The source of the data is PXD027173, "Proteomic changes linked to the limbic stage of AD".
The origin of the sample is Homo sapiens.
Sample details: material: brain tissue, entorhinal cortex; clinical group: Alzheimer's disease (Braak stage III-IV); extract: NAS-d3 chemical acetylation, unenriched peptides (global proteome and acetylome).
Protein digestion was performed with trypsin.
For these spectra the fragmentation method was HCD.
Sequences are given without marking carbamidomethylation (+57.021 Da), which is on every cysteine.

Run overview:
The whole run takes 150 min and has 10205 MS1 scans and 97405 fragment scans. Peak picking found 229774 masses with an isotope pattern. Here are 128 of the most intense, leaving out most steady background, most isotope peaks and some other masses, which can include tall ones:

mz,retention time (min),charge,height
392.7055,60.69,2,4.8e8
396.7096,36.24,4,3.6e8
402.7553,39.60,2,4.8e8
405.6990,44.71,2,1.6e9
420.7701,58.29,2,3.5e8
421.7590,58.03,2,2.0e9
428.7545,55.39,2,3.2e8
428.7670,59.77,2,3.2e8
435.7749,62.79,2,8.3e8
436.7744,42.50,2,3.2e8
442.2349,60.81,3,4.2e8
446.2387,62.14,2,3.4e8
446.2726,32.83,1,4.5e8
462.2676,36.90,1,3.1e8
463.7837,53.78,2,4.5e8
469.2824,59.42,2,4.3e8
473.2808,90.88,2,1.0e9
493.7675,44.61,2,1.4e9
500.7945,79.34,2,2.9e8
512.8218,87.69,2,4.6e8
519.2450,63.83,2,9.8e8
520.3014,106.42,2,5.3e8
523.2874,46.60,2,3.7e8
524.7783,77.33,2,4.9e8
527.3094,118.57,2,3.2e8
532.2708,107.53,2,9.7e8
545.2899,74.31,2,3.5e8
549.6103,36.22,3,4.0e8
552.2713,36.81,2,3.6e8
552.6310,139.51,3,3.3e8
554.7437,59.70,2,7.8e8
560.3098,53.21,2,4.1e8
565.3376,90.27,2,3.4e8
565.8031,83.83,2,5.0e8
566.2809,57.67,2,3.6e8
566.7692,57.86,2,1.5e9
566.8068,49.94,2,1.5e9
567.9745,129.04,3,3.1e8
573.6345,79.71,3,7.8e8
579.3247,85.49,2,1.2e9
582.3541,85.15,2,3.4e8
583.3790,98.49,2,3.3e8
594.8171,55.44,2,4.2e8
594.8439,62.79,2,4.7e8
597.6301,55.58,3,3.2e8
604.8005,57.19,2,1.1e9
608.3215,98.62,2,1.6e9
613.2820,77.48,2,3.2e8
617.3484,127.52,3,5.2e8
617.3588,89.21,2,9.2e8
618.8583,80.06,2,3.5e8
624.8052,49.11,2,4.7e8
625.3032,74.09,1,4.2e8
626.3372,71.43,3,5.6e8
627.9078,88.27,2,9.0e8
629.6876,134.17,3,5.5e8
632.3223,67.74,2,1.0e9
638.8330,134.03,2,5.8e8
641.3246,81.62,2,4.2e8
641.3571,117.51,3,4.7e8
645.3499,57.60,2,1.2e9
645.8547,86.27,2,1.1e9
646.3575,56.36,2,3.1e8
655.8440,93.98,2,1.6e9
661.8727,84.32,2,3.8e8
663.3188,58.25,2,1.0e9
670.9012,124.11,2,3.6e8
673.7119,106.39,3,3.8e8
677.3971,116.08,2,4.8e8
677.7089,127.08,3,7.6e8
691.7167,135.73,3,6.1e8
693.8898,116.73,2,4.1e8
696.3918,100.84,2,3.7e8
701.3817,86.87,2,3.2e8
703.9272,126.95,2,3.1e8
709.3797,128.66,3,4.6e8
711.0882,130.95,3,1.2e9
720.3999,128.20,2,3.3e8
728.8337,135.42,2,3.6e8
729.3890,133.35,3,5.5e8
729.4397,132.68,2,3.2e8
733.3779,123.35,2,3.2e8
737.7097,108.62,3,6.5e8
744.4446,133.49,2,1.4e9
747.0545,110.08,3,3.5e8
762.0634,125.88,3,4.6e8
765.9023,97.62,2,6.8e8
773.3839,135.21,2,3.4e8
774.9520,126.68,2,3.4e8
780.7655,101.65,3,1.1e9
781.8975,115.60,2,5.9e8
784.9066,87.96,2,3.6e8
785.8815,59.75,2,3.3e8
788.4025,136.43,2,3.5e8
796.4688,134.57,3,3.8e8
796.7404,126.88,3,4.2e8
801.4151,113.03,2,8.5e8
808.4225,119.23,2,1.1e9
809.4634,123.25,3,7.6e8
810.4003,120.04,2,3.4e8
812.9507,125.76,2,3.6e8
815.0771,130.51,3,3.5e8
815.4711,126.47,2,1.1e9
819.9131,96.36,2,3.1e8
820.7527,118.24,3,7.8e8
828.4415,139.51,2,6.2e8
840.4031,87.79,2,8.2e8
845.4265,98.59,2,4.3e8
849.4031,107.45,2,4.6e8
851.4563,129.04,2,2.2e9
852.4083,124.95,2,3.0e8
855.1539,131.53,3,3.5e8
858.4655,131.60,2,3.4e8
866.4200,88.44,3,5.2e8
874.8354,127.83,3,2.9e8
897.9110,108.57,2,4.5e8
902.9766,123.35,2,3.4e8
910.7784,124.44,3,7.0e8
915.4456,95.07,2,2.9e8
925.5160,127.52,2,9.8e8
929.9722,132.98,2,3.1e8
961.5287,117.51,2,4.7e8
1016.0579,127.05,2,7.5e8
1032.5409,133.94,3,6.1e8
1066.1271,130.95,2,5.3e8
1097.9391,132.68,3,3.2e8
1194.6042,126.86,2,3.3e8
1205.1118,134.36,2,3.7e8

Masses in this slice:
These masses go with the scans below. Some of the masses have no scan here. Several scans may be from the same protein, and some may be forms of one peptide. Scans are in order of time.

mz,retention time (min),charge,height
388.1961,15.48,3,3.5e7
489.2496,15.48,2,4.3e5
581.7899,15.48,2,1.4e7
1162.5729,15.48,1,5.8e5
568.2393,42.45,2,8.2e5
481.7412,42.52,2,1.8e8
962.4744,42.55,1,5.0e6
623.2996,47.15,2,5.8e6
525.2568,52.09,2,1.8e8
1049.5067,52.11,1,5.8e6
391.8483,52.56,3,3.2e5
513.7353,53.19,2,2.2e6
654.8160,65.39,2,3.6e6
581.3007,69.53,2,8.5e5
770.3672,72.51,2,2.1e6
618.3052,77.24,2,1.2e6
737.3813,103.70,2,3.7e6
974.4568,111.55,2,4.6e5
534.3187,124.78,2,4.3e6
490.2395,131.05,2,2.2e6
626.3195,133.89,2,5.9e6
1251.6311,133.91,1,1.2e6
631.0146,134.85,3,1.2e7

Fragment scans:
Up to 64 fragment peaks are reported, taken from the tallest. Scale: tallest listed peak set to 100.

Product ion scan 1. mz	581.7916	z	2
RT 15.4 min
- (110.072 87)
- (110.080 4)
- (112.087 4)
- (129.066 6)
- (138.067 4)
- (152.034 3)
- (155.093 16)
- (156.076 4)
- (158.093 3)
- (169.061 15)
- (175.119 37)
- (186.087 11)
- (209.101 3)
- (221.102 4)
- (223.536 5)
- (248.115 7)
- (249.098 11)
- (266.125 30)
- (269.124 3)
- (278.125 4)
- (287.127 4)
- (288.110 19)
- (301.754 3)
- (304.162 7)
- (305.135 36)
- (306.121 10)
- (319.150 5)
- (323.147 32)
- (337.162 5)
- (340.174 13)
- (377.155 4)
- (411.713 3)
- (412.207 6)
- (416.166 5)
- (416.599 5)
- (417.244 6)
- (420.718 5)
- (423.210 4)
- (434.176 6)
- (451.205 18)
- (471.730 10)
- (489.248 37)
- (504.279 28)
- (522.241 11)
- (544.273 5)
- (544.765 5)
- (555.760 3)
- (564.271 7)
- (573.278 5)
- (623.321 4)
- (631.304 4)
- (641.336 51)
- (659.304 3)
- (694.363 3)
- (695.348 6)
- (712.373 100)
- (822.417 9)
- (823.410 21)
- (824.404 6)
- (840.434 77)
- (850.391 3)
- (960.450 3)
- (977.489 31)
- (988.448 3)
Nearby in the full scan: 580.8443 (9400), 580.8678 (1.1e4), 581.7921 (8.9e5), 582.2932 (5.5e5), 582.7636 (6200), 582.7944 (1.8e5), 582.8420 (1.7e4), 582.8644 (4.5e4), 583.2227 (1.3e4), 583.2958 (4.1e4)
Peak annotations: immonium H = 110.072, immonium R-NH3 = 112.087, a2 = 158.093, b2-NH3 = 169.061, y1 = 175.119, b2 = 186.087, QH internal = 266.125, y2 = 304.162, b3-H2O = 305.135, b3-NH3 = 306.121, b3 = 323.147, HQA internal = 337.162, y7-H2O²⁺ = 411.713, y7-NH3²⁺ = 412.207, y3 = 417.244, y7²⁺ = 420.718, a4 = 423.210, b4-NH3 = 434.176, b4 = 451.205, y8²⁺ = 489.248, y4 = 504.279, b5 = 522.241, y9-H2O²⁺ = 544.273, y9-NH3²⁺ = 544.765, parent-NH3²⁺ = 573.278, y5-H2O = 623.321, a6 = 631.304, y5 = 641.336, b6 = 659.304, y6-H2O = 694.363, y6-NH3 = 695.348, y6 = 712.373, y7-H2O = 822.417, y7-NH3 = 823.410, y7 = 840.434, y8 = 977.489
ID: GQHQAHSLER [99%]

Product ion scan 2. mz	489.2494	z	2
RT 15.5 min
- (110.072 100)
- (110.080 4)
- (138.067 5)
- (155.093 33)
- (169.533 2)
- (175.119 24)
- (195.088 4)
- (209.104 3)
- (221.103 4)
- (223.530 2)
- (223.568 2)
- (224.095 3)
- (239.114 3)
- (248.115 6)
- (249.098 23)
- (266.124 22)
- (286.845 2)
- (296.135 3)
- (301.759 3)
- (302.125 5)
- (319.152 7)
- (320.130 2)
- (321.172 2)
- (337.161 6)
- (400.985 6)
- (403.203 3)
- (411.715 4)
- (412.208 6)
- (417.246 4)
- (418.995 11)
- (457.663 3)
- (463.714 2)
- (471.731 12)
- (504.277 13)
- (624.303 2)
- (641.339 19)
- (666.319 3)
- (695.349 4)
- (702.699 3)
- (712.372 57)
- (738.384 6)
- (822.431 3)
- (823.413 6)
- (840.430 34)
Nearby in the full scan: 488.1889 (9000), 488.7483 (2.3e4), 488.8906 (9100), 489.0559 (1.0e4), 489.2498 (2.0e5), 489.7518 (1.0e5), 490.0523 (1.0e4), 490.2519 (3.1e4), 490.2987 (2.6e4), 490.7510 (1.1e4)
Compared with scan 1, this peptide measures about 185.08 Da lighter. The two peak together, so the shorter may have broken off the longer in the ion source. The peaks in common include scan 1's y1, y3, y4, y5, y6 and y7. Shifted by that mass: scan 1's b4 to 266.124 (b2 here), b5 to 337.161 (b3 here).
Peak annotations: immonium H = 110.072, y1 = 175.119, AH internal = 209.104, b2-H2O = 248.115, b2-NH3 = 249.098, b2 = 266.124, AHS internal = 296.135, b3-H2O = 319.152, y5²⁺ = 321.172, b3 = 337.161, y7-H2O²⁺ = 411.715, y7-NH3²⁺ = 412.208, y3 = 417.246, y4 = 504.277, y5-NH3 = 624.303, y5 = 641.339, y6-NH3 = 695.349, y6 = 712.372, y7-NH3 = 823.413, y7 = 840.430
ID: HQAHSLER [99%]

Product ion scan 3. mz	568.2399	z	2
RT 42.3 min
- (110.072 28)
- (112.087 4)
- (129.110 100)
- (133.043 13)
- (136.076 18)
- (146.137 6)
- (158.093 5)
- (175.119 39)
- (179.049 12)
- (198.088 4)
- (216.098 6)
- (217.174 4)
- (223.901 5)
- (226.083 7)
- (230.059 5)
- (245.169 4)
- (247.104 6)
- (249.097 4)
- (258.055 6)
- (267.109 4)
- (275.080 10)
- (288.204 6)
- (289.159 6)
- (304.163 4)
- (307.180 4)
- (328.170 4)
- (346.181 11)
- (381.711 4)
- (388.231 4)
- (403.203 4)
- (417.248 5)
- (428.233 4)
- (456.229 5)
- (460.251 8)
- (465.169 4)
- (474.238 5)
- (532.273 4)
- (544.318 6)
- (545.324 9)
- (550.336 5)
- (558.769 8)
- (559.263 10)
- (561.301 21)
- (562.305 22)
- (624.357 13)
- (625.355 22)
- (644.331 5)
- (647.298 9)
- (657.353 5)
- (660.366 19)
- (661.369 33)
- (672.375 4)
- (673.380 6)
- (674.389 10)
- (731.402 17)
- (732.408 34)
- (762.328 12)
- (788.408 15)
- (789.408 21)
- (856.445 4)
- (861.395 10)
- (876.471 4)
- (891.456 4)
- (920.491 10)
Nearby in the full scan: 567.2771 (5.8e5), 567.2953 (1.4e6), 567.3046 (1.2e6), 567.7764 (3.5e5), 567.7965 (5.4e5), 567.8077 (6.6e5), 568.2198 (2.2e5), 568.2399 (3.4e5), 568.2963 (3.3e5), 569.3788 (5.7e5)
Peak annotations: immonium R-NH3 = 112.087, a1 = 133.043, y1-NH3 = 158.093, y1 = 175.119, b2-NH3 = 258.055, b2 = 275.080, y2 = 288.204, y3 = 417.248, y4 = 532.273, y5 = 647.298, y6 = 762.328, y7 = 861.395
ID: CNVDDDELR [99%]

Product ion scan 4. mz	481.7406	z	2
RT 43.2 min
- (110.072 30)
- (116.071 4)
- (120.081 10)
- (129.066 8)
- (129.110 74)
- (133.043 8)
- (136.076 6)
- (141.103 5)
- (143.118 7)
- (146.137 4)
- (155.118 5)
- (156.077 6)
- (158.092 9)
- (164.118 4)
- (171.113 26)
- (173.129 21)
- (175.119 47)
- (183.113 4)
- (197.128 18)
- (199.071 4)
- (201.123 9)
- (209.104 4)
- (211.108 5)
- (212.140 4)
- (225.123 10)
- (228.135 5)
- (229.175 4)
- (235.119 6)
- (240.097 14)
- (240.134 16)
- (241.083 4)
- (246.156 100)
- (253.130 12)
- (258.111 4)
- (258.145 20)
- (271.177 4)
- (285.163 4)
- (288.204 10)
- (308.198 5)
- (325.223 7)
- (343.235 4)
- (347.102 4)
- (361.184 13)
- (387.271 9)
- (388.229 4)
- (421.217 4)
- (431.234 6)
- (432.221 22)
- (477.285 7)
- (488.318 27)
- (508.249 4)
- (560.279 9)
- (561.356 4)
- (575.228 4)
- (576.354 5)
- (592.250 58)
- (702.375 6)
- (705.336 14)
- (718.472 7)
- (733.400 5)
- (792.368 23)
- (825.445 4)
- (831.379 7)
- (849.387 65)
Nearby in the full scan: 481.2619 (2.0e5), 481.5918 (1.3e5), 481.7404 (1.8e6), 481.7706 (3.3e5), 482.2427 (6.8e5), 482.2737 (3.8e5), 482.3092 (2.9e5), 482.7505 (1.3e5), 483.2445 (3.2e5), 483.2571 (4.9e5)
Peak annotations: immonium C(cam) = 133.043, a2 = 143.118, y1-NH3 = 158.092, b2 = 171.113, SL-CO internal = 173.129, y1 = 175.119, SL-H2O internal = 183.113, SL internal = 201.123, b3-H2O = 240.134, y2 = 246.156, ADA internal = 258.111, b3 = 258.145, CAD internal = 347.102, y3 = 361.184, y4 = 432.221, y5-NH3 = 575.228, y5 = 592.250, y6 = 705.336, y7 = 792.368, y8-H2O = 831.379, y8 = 849.387
ID: IGSLCADAR [99%]

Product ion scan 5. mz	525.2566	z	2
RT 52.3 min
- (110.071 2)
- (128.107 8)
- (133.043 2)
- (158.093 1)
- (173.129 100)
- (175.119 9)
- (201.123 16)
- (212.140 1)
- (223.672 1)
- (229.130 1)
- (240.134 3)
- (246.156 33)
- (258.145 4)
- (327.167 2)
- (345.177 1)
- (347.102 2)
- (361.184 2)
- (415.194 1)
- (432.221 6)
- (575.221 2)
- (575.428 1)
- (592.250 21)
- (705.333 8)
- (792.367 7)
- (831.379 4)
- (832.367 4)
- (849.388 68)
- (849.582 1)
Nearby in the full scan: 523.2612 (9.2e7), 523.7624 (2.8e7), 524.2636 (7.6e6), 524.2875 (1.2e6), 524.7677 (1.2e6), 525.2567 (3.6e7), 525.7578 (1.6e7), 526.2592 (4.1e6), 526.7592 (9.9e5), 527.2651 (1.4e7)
Compared with scan 4, this peptide measures about 87.03 Da heavier. The peaks in common include scan 4's y1, y2, y3, y4, y5, y6, y7 and y8. Shifted by that mass: that scan's b2 to 258.145 (b3 here), b3 to 345.177 (b4 here).
Peak annotations: immonium C(cam) = 133.043, y1-NH3 = 158.093, a2 = 173.129, y1 = 175.119, b2 = 201.123, y2-NH3 = 229.130, b3-H2O = 240.134, y2 = 246.156, b3 = 258.145, b4-H2O = 327.167, b4 = 345.177, CAD internal = 347.102, y3 = 361.184, y4-NH3 = 415.194, y4 = 432.221, y5-NH3 = 575.221, y5 = 592.250, y6 = 705.333, y7 = 792.367, y8-H2O = 831.379, y8-NH3 = 832.367, y8 = 849.388
ID: SIGSLCADAR [99%]

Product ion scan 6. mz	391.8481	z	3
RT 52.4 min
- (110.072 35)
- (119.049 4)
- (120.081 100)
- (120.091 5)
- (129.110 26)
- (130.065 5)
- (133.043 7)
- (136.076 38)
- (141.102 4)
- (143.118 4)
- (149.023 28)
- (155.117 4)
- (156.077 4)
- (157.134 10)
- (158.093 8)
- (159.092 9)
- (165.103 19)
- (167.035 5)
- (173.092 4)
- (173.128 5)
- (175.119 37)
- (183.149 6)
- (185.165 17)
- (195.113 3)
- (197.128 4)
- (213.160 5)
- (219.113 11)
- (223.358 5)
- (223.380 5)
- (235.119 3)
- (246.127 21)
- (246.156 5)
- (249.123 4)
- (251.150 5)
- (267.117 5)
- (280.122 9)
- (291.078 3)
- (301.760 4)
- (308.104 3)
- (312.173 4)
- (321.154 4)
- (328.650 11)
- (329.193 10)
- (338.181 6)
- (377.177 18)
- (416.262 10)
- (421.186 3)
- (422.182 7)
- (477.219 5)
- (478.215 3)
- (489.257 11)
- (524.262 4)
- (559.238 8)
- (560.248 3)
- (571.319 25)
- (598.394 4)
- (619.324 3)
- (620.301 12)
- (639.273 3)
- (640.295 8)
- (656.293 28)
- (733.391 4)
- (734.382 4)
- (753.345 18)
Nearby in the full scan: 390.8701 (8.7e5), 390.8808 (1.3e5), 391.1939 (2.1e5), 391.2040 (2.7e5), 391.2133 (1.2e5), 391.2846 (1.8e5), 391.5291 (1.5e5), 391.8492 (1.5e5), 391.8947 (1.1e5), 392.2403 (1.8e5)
Peak annotations: immonium H = 110.072, immonium F = 120.081, immonium C(cam) = 133.043, y1-NH3 = 158.093, y1 = 175.119, PP internal = 195.113, PH internal = 235.119, y4²⁺ = 280.122, b2 = 308.104, y5²⁺ = 328.650, y6²⁺ = 377.177, b3 = 421.186, y3 = 422.182, y4 = 559.238, y5-NH3 = 639.273, y5 = 656.293, y6 = 753.345
ID: FCLPPHCSR [99%]

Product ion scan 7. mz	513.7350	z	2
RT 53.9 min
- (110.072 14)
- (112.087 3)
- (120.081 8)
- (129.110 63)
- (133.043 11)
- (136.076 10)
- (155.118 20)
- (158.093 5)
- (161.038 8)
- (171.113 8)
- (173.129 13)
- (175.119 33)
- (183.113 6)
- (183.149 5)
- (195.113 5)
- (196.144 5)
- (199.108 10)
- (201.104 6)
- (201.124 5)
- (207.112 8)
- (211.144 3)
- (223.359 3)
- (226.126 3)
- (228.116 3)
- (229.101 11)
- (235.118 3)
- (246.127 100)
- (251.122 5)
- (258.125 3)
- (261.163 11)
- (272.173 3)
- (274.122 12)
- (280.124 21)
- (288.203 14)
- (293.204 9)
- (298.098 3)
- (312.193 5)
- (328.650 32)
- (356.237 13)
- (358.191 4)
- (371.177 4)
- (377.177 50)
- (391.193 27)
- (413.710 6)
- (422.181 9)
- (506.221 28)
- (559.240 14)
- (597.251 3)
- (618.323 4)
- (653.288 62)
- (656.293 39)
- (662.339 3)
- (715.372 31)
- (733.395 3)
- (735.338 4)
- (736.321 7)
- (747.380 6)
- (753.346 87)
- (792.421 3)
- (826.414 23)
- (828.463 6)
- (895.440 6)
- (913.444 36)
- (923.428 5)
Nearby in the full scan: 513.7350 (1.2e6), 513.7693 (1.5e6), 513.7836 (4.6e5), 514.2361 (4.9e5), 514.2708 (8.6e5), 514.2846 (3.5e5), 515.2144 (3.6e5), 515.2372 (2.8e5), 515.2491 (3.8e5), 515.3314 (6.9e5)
Relative to scan 6, this peptide measures about 147.07 Da lighter. Recurring here: that scan's y1, y3, y4, y4²⁺, y5, y5²⁺, y6 and y6²⁺. Moved by the same mass: that scan's b3 to 274.122 (b2 here).
Peak annotations: immonium H = 110.072, immonium R-NH3 = 112.087, a1 = 133.043, y1-NH3 = 158.093, y1 = 175.119, LP-CO internal = 183.149, PP internal = 195.113, LP internal = 211.144, PH internal = 235.118, a2 = 246.127, b2 = 274.122, y4²⁺ = 280.124, HC internal = 298.098, y5²⁺ = 328.650, b3 = 371.177, y6²⁺ = 377.177, y3 = 422.181, y4 = 559.240, y5 = 656.293, y6-H2O = 735.338, y6-NH3 = 736.321, y6 = 753.346
ID: CLPPHCSR [98%]

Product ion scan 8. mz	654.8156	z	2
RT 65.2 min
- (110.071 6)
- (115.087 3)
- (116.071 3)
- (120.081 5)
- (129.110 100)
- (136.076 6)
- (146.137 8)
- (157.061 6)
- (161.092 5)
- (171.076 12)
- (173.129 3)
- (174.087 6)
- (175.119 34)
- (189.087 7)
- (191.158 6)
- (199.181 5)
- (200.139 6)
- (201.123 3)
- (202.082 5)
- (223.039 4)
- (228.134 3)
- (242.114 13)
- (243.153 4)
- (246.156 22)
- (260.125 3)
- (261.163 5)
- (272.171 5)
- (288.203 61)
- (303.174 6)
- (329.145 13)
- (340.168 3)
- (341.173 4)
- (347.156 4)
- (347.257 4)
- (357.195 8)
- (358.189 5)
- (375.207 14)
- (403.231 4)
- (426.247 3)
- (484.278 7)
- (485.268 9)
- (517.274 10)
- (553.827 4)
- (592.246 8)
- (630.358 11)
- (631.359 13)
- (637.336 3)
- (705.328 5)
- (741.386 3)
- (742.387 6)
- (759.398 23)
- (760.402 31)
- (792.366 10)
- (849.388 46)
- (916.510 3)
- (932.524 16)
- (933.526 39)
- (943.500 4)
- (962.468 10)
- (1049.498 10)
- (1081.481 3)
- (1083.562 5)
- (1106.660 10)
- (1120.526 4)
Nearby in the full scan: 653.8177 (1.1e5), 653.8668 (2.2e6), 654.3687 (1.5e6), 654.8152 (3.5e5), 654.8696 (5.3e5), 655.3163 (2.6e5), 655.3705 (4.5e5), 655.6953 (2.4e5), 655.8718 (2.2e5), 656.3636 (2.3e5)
Relative to scan 5, the neutral mass is about 259.12 Da heavier. Recurring here: that scan's y1, y2, y5, y6, y7 and y8.
Peak annotations: a2 = 161.092, b2-H2O = 171.076, y1 = 175.119, b2 = 189.087, b3-H2O = 242.114, y2 = 246.156, b3 = 260.125, b4-H2O = 329.145, b4 = 347.156, y5 = 592.246, y6 = 705.328, y7 = 792.366, y8 = 849.388, y9 = 962.468, y10 = 1049.498, y11 = 1120.526
ID: TSASIGSLCADAR [99%]

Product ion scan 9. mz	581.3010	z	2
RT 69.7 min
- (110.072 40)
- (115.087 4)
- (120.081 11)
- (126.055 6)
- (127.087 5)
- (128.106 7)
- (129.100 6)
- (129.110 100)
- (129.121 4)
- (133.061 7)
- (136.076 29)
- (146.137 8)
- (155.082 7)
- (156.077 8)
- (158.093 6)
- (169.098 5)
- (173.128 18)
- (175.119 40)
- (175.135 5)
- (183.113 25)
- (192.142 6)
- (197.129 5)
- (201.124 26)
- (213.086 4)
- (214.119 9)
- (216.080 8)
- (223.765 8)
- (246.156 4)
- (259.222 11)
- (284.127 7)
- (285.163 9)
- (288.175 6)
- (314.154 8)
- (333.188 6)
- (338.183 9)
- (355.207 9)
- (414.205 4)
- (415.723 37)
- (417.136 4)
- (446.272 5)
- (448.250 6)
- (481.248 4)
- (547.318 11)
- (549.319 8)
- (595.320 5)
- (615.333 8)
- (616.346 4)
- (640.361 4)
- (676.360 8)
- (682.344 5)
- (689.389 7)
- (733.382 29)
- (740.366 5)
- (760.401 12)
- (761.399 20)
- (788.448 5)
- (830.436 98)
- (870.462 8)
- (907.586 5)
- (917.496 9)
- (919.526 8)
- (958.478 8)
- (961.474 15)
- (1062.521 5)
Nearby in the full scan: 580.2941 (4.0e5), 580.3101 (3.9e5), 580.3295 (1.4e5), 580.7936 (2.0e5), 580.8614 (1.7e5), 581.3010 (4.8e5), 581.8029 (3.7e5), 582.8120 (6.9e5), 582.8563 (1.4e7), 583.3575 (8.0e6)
Peak annotations: PG-CO internal = 127.087, PG internal = 155.082, y1-NH3 = 158.093, a2 = 173.128, y1 = 175.119, b2-H2O = 183.113, b2 = 201.124, PGE internal = 284.127, b3-H2O = 314.154, y3 = 333.188, y8²⁺ = 415.723, y4 = 446.272, y9²⁺ = 481.248, y5 = 547.318, y6 = 676.360, y7 = 733.382, y8 = 830.436, y9 = 961.474, y10 = 1062.521
ID: VTMPGETLASR [99%]

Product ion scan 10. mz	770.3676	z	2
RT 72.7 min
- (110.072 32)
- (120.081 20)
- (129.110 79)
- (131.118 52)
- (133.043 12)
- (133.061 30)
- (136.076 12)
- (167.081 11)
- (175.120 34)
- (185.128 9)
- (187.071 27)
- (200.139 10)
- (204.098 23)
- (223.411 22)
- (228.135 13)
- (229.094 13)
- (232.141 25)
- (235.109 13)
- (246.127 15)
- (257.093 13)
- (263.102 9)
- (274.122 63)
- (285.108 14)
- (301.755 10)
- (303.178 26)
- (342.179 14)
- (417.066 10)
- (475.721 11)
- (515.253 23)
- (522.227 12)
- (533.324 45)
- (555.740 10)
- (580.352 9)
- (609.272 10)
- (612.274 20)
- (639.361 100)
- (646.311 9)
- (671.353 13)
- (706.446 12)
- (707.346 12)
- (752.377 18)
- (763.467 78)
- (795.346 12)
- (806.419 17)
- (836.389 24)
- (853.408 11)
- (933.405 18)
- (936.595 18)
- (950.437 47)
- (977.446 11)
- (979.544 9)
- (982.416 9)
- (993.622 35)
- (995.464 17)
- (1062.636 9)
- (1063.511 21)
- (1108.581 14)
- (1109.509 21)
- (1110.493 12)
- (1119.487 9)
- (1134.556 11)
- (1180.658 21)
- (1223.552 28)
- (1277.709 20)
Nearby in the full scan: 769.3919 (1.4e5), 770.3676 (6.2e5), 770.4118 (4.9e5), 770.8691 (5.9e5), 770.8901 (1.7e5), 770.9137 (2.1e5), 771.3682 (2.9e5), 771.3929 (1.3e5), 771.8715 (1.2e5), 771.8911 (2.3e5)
Peak annotations: immonium H = 110.072, immonium C(cam) = 133.043, y1 = 133.061, y2-NH3 = 187.071, y2 = 204.098, a2 = 246.127, b2 = 274.122, LNN internal = 342.179, b5 = 609.272, b11²⁺ = 612.274, b7 = 795.346, b9-H2O = 977.446, b9 = 995.464, b10 = 1109.509, b11 = 1223.552
ID: LCPTHADSLNNLAN [99%]

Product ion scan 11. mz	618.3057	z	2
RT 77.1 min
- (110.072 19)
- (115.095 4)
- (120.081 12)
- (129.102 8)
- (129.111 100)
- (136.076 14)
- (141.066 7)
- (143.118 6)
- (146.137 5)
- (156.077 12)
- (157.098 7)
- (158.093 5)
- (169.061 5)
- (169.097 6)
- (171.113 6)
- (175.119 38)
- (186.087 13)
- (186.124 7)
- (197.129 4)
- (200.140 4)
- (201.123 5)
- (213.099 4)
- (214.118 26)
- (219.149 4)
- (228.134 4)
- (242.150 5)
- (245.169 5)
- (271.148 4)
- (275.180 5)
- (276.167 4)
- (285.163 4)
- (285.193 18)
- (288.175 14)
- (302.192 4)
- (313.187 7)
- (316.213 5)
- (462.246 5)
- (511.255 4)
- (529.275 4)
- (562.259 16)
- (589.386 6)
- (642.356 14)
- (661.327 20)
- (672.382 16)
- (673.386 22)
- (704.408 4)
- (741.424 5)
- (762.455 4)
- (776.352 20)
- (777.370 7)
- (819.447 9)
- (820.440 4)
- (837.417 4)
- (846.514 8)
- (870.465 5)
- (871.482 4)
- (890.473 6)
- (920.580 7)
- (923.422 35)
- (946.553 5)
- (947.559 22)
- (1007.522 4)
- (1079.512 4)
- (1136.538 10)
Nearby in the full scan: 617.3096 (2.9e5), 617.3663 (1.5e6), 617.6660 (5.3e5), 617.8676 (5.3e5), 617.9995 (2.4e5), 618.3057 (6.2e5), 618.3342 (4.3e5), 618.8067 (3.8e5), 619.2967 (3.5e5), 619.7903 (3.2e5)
Peak annotations: immonium F = 120.081, a2 = 129.102, b2 = 157.098, y1-NH3 = 158.093, y1 = 175.119, a3 = 186.124, b3 = 214.118, a4 = 285.193, b4 = 313.187, y5 = 562.259, y6 = 661.327, y7 = 776.352, y8 = 923.422, y10 = 1079.512, y11 = 1136.538
ID: VGGVFDVSNADR [99%]

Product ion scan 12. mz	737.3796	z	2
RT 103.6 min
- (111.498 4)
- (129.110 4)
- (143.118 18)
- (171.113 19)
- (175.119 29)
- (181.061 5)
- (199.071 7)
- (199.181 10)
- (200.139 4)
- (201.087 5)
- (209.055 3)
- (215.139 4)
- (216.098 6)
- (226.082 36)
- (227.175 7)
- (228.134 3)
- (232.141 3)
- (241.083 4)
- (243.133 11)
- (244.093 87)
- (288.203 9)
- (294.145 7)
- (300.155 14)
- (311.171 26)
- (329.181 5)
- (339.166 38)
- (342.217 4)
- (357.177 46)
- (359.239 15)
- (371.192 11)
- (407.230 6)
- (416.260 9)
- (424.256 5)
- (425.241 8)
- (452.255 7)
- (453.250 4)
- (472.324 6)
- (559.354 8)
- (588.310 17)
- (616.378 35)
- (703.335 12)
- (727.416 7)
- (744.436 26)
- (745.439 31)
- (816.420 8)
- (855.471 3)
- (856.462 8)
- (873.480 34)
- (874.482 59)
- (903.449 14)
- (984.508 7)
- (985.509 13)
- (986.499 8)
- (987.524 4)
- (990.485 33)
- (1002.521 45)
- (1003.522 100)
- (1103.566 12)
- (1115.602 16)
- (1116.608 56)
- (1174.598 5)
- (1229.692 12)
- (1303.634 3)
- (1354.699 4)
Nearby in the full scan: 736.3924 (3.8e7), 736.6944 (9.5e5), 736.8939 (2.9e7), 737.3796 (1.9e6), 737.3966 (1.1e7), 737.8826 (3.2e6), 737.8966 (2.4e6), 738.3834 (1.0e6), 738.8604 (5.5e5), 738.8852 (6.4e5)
Peak annotations: a2 = 143.118, b2 = 171.113, y1 = 175.119, y2 = 232.141, b3 = 300.155, b4 = 371.192, y4 = 416.260, y6 = 588.310, y7 = 703.335, y8 = 816.420, y9 = 903.449, y10 = 990.485, y11 = 1103.566, y12 = 1174.598, y13 = 1303.634
ID: AVEALSSLDGDLAGR [99%]

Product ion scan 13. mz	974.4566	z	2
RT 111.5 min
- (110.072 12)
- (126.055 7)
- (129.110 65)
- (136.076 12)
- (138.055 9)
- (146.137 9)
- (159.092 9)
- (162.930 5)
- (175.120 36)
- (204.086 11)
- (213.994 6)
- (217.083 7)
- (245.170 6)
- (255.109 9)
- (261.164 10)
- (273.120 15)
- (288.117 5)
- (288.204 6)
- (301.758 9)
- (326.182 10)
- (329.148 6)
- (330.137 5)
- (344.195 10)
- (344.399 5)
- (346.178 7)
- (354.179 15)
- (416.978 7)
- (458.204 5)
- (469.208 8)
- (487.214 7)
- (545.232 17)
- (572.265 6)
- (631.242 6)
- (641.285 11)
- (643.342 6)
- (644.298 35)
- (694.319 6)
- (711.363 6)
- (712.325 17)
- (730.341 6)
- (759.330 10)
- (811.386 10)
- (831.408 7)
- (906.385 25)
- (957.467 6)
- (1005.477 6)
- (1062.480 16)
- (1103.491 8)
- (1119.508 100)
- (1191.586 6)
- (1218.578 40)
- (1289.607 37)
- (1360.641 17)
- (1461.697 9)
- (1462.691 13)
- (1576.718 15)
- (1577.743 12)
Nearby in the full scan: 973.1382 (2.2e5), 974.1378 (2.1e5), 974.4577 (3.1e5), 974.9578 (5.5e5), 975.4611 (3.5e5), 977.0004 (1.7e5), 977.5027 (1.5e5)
Peak annotations: y1 = 175.120, DT internal = 217.083, b4-H2O = 255.109, b4 = 273.120, DTA internal = 288.117, GGVD internal = 329.148, b5-H2O = 354.179, y4 = 458.204, b6-H2O = 469.208, b6 = 487.214, y5 = 545.232, b8-H2O = 641.285, y6 = 644.298, b9-H2O = 712.325, b9 = 730.341, y7 = 759.330, b10-H2O = 811.386, y8 = 906.385, y9 = 1005.477, y10 = 1062.480, y11 = 1119.508, y12 = 1218.578, y13 = 1289.607, y14 = 1360.641, y15 = 1461.697, y15 M+1 = 1462.691, y16 = 1576.718
ID: GTGGVDTAAVGGVFDVSN(-17.03)ADR [70%]

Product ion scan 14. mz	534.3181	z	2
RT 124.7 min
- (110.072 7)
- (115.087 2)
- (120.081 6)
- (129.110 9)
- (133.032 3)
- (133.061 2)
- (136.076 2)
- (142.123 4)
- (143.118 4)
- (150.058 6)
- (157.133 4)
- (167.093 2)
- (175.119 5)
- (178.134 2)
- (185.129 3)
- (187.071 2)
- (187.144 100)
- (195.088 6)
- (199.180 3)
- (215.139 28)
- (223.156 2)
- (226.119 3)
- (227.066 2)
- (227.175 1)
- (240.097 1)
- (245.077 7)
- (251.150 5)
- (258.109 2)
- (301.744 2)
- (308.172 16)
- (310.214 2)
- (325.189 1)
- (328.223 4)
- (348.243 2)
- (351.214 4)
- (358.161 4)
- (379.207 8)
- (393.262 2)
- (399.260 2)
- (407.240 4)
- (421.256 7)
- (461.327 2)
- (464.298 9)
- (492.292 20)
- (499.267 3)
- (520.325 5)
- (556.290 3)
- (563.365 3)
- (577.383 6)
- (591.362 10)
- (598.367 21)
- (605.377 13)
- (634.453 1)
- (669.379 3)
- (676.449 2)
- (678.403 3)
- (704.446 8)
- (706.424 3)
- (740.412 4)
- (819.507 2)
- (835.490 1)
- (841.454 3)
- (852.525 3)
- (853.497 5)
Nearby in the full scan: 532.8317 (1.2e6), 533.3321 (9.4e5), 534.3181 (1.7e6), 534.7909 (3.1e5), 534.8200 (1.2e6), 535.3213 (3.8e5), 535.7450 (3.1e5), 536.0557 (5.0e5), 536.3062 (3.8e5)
Peak annotations: immonium H = 110.072, y1 = 150.058, IA-CO internal = 157.133, GH-CO internal = 167.093, IA internal = 185.129, a2 = 187.144, GH internal = 195.088, II-CO internal = 199.180, b2 = 215.139, HL-CO internal = 223.156, II internal = 227.175, HL internal = 251.150, LGH internal = 308.172, b3-H2O = 310.214, b3 = 328.223, ALGH internal = 379.207, b4 = 399.260, GHLV internal = 407.240, LGHL internal = 421.256, y4 = 499.267, y5 = 556.290, y6 = 669.379, b7 = 706.424, y7 = 740.412, b8 = 819.507, y8 = 853.497
ID: TIIALGHLVM [99%]

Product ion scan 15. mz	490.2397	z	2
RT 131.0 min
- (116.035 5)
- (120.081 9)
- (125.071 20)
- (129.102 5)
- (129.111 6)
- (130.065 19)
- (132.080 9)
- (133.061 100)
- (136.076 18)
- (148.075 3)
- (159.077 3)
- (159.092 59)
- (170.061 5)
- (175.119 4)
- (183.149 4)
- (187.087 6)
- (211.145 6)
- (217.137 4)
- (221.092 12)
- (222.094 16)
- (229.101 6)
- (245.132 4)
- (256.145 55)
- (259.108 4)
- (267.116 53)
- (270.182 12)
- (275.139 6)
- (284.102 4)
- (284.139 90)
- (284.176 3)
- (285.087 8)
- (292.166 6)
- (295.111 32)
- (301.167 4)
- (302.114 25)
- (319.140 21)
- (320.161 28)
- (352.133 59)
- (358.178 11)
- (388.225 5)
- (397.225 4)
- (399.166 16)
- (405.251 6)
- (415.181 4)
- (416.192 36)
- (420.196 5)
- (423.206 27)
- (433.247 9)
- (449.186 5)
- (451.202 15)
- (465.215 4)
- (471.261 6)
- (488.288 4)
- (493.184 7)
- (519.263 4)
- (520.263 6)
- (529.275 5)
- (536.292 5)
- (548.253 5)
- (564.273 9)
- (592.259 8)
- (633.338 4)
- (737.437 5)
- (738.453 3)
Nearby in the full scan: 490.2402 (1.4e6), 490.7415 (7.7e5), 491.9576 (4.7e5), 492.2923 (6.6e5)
Peak annotations: y1-NH3 = 116.035, y1 = 133.061, immonium Y = 136.076, immonium W = 159.092, LP-CO internal = 183.149, LP internal = 211.145, YG internal = 221.092, PW-CO internal = 256.145, a2 = 267.116, GVL internal = 270.182, PW internal = 284.139, b2 = 295.111, y2-NH3 = 302.114, y2 = 319.140, YGV internal = 320.161, b3 = 352.133, LPW internal = 397.225, y3-NH3 = 399.166, y3 = 416.192, a4 = 423.206, YGVL internal = 433.247, b4 = 451.202, y4 = 529.275
ID: MYGVLPWN [99%]

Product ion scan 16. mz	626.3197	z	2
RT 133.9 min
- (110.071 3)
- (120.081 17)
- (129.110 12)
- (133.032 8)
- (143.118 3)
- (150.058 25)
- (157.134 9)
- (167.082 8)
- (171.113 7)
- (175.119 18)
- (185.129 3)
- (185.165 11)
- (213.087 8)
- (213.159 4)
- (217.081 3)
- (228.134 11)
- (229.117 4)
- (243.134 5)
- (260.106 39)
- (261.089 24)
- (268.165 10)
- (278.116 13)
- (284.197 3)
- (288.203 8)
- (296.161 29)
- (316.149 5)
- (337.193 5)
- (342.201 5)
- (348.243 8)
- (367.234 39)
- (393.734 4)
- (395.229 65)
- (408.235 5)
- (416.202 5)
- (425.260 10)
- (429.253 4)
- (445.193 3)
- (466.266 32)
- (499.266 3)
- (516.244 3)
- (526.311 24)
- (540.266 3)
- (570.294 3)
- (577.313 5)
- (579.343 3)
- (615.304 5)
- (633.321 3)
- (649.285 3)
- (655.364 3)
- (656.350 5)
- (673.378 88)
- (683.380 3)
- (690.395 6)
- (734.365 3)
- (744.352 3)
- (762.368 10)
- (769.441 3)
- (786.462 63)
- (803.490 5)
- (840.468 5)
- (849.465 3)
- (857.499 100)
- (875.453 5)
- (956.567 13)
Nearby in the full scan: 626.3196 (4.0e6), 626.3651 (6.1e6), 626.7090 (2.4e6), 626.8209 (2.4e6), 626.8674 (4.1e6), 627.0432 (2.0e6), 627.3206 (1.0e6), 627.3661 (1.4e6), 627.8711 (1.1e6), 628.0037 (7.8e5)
Peak annotations: immonium F = 120.081, a2 = 143.118, y1 = 150.058, b2 = 171.113, y2-H2O = 260.106, y2-NH3 = 261.089, y2 = 278.116, b5-H2O = 516.244, b6 = 633.321, b7-H2O = 744.352, b7 = 762.368, b8 = 875.453
ID: LGFSEVELVQM [90%]

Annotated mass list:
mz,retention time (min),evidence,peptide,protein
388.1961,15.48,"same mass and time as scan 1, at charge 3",GQHQAHSLER,PLP1
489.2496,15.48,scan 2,HQAHSLER,PLP1
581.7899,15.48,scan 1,GQHQAHSLER,PLP1
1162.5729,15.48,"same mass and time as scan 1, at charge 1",GQHQAHSLER,PLP1
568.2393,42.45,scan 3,CNVDDDELR,CAND1
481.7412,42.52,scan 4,IGSLCADAR,PLP1
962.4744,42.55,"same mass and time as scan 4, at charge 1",IGSLCADAR,PLP1
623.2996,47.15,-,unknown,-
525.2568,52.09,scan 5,SIGSLCADAR,PLP1
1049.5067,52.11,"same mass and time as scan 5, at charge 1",SIGSLCADAR,PLP1
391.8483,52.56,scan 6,FCLPPHCSR,CKB
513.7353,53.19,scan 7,CLPPHCSR,CKB
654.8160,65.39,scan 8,TSASIGSLCADAR,PLP1
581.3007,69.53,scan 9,VTMPGETLASR,OGT
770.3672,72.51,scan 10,LCPTHADSLNNLAN,OGT
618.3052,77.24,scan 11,VGGVFDVSNADR,CKB
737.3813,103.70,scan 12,AVEALSSLDGDLAGR,CKB
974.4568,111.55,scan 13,GTGGVDTAAVGGVFDVSN(-17.03)ADR (uncertain),"CKB, if the peptide is right"
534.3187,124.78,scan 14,TIIALGHLVM,CAND1
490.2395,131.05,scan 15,MYGVLPWN,PLP1
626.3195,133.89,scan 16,LGFSEVELVQM,CKB
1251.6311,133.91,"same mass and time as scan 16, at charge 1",LGFSEVELVQM,CKB
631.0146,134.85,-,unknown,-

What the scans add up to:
- Scans 1, 2, 4, 5, 8 and 15: 6 peptides of Myelin proteolipid protein (PLP1, P60201). These scans cover residues 128-137 and 193-213 of its 277 residues.
- Scans 3 and 14: 2 peptides of Cullin-associated NEDD8-dissociated protein 1 (CAND1, Q86VP6). These scans cover residues 195-204 and 264-272 of its 1230 residues.
- Scans 6, 7, 11, 12 and 16: 5 peptides of Creatine kinase B-type (CKB, P12277). These scans cover residues 140-148, 158-172 and 330-352 of its 381 residues. Scan 13 may belong here too.
- Scans 9 and 10: 2 peptides of UDP-N-acetylglucosamine--peptide N-acetylglucosaminyltransferase 110 kDa subunit (OGT, O15294). These scans cover residues 322-335 and 944-954 of its 1046 residues.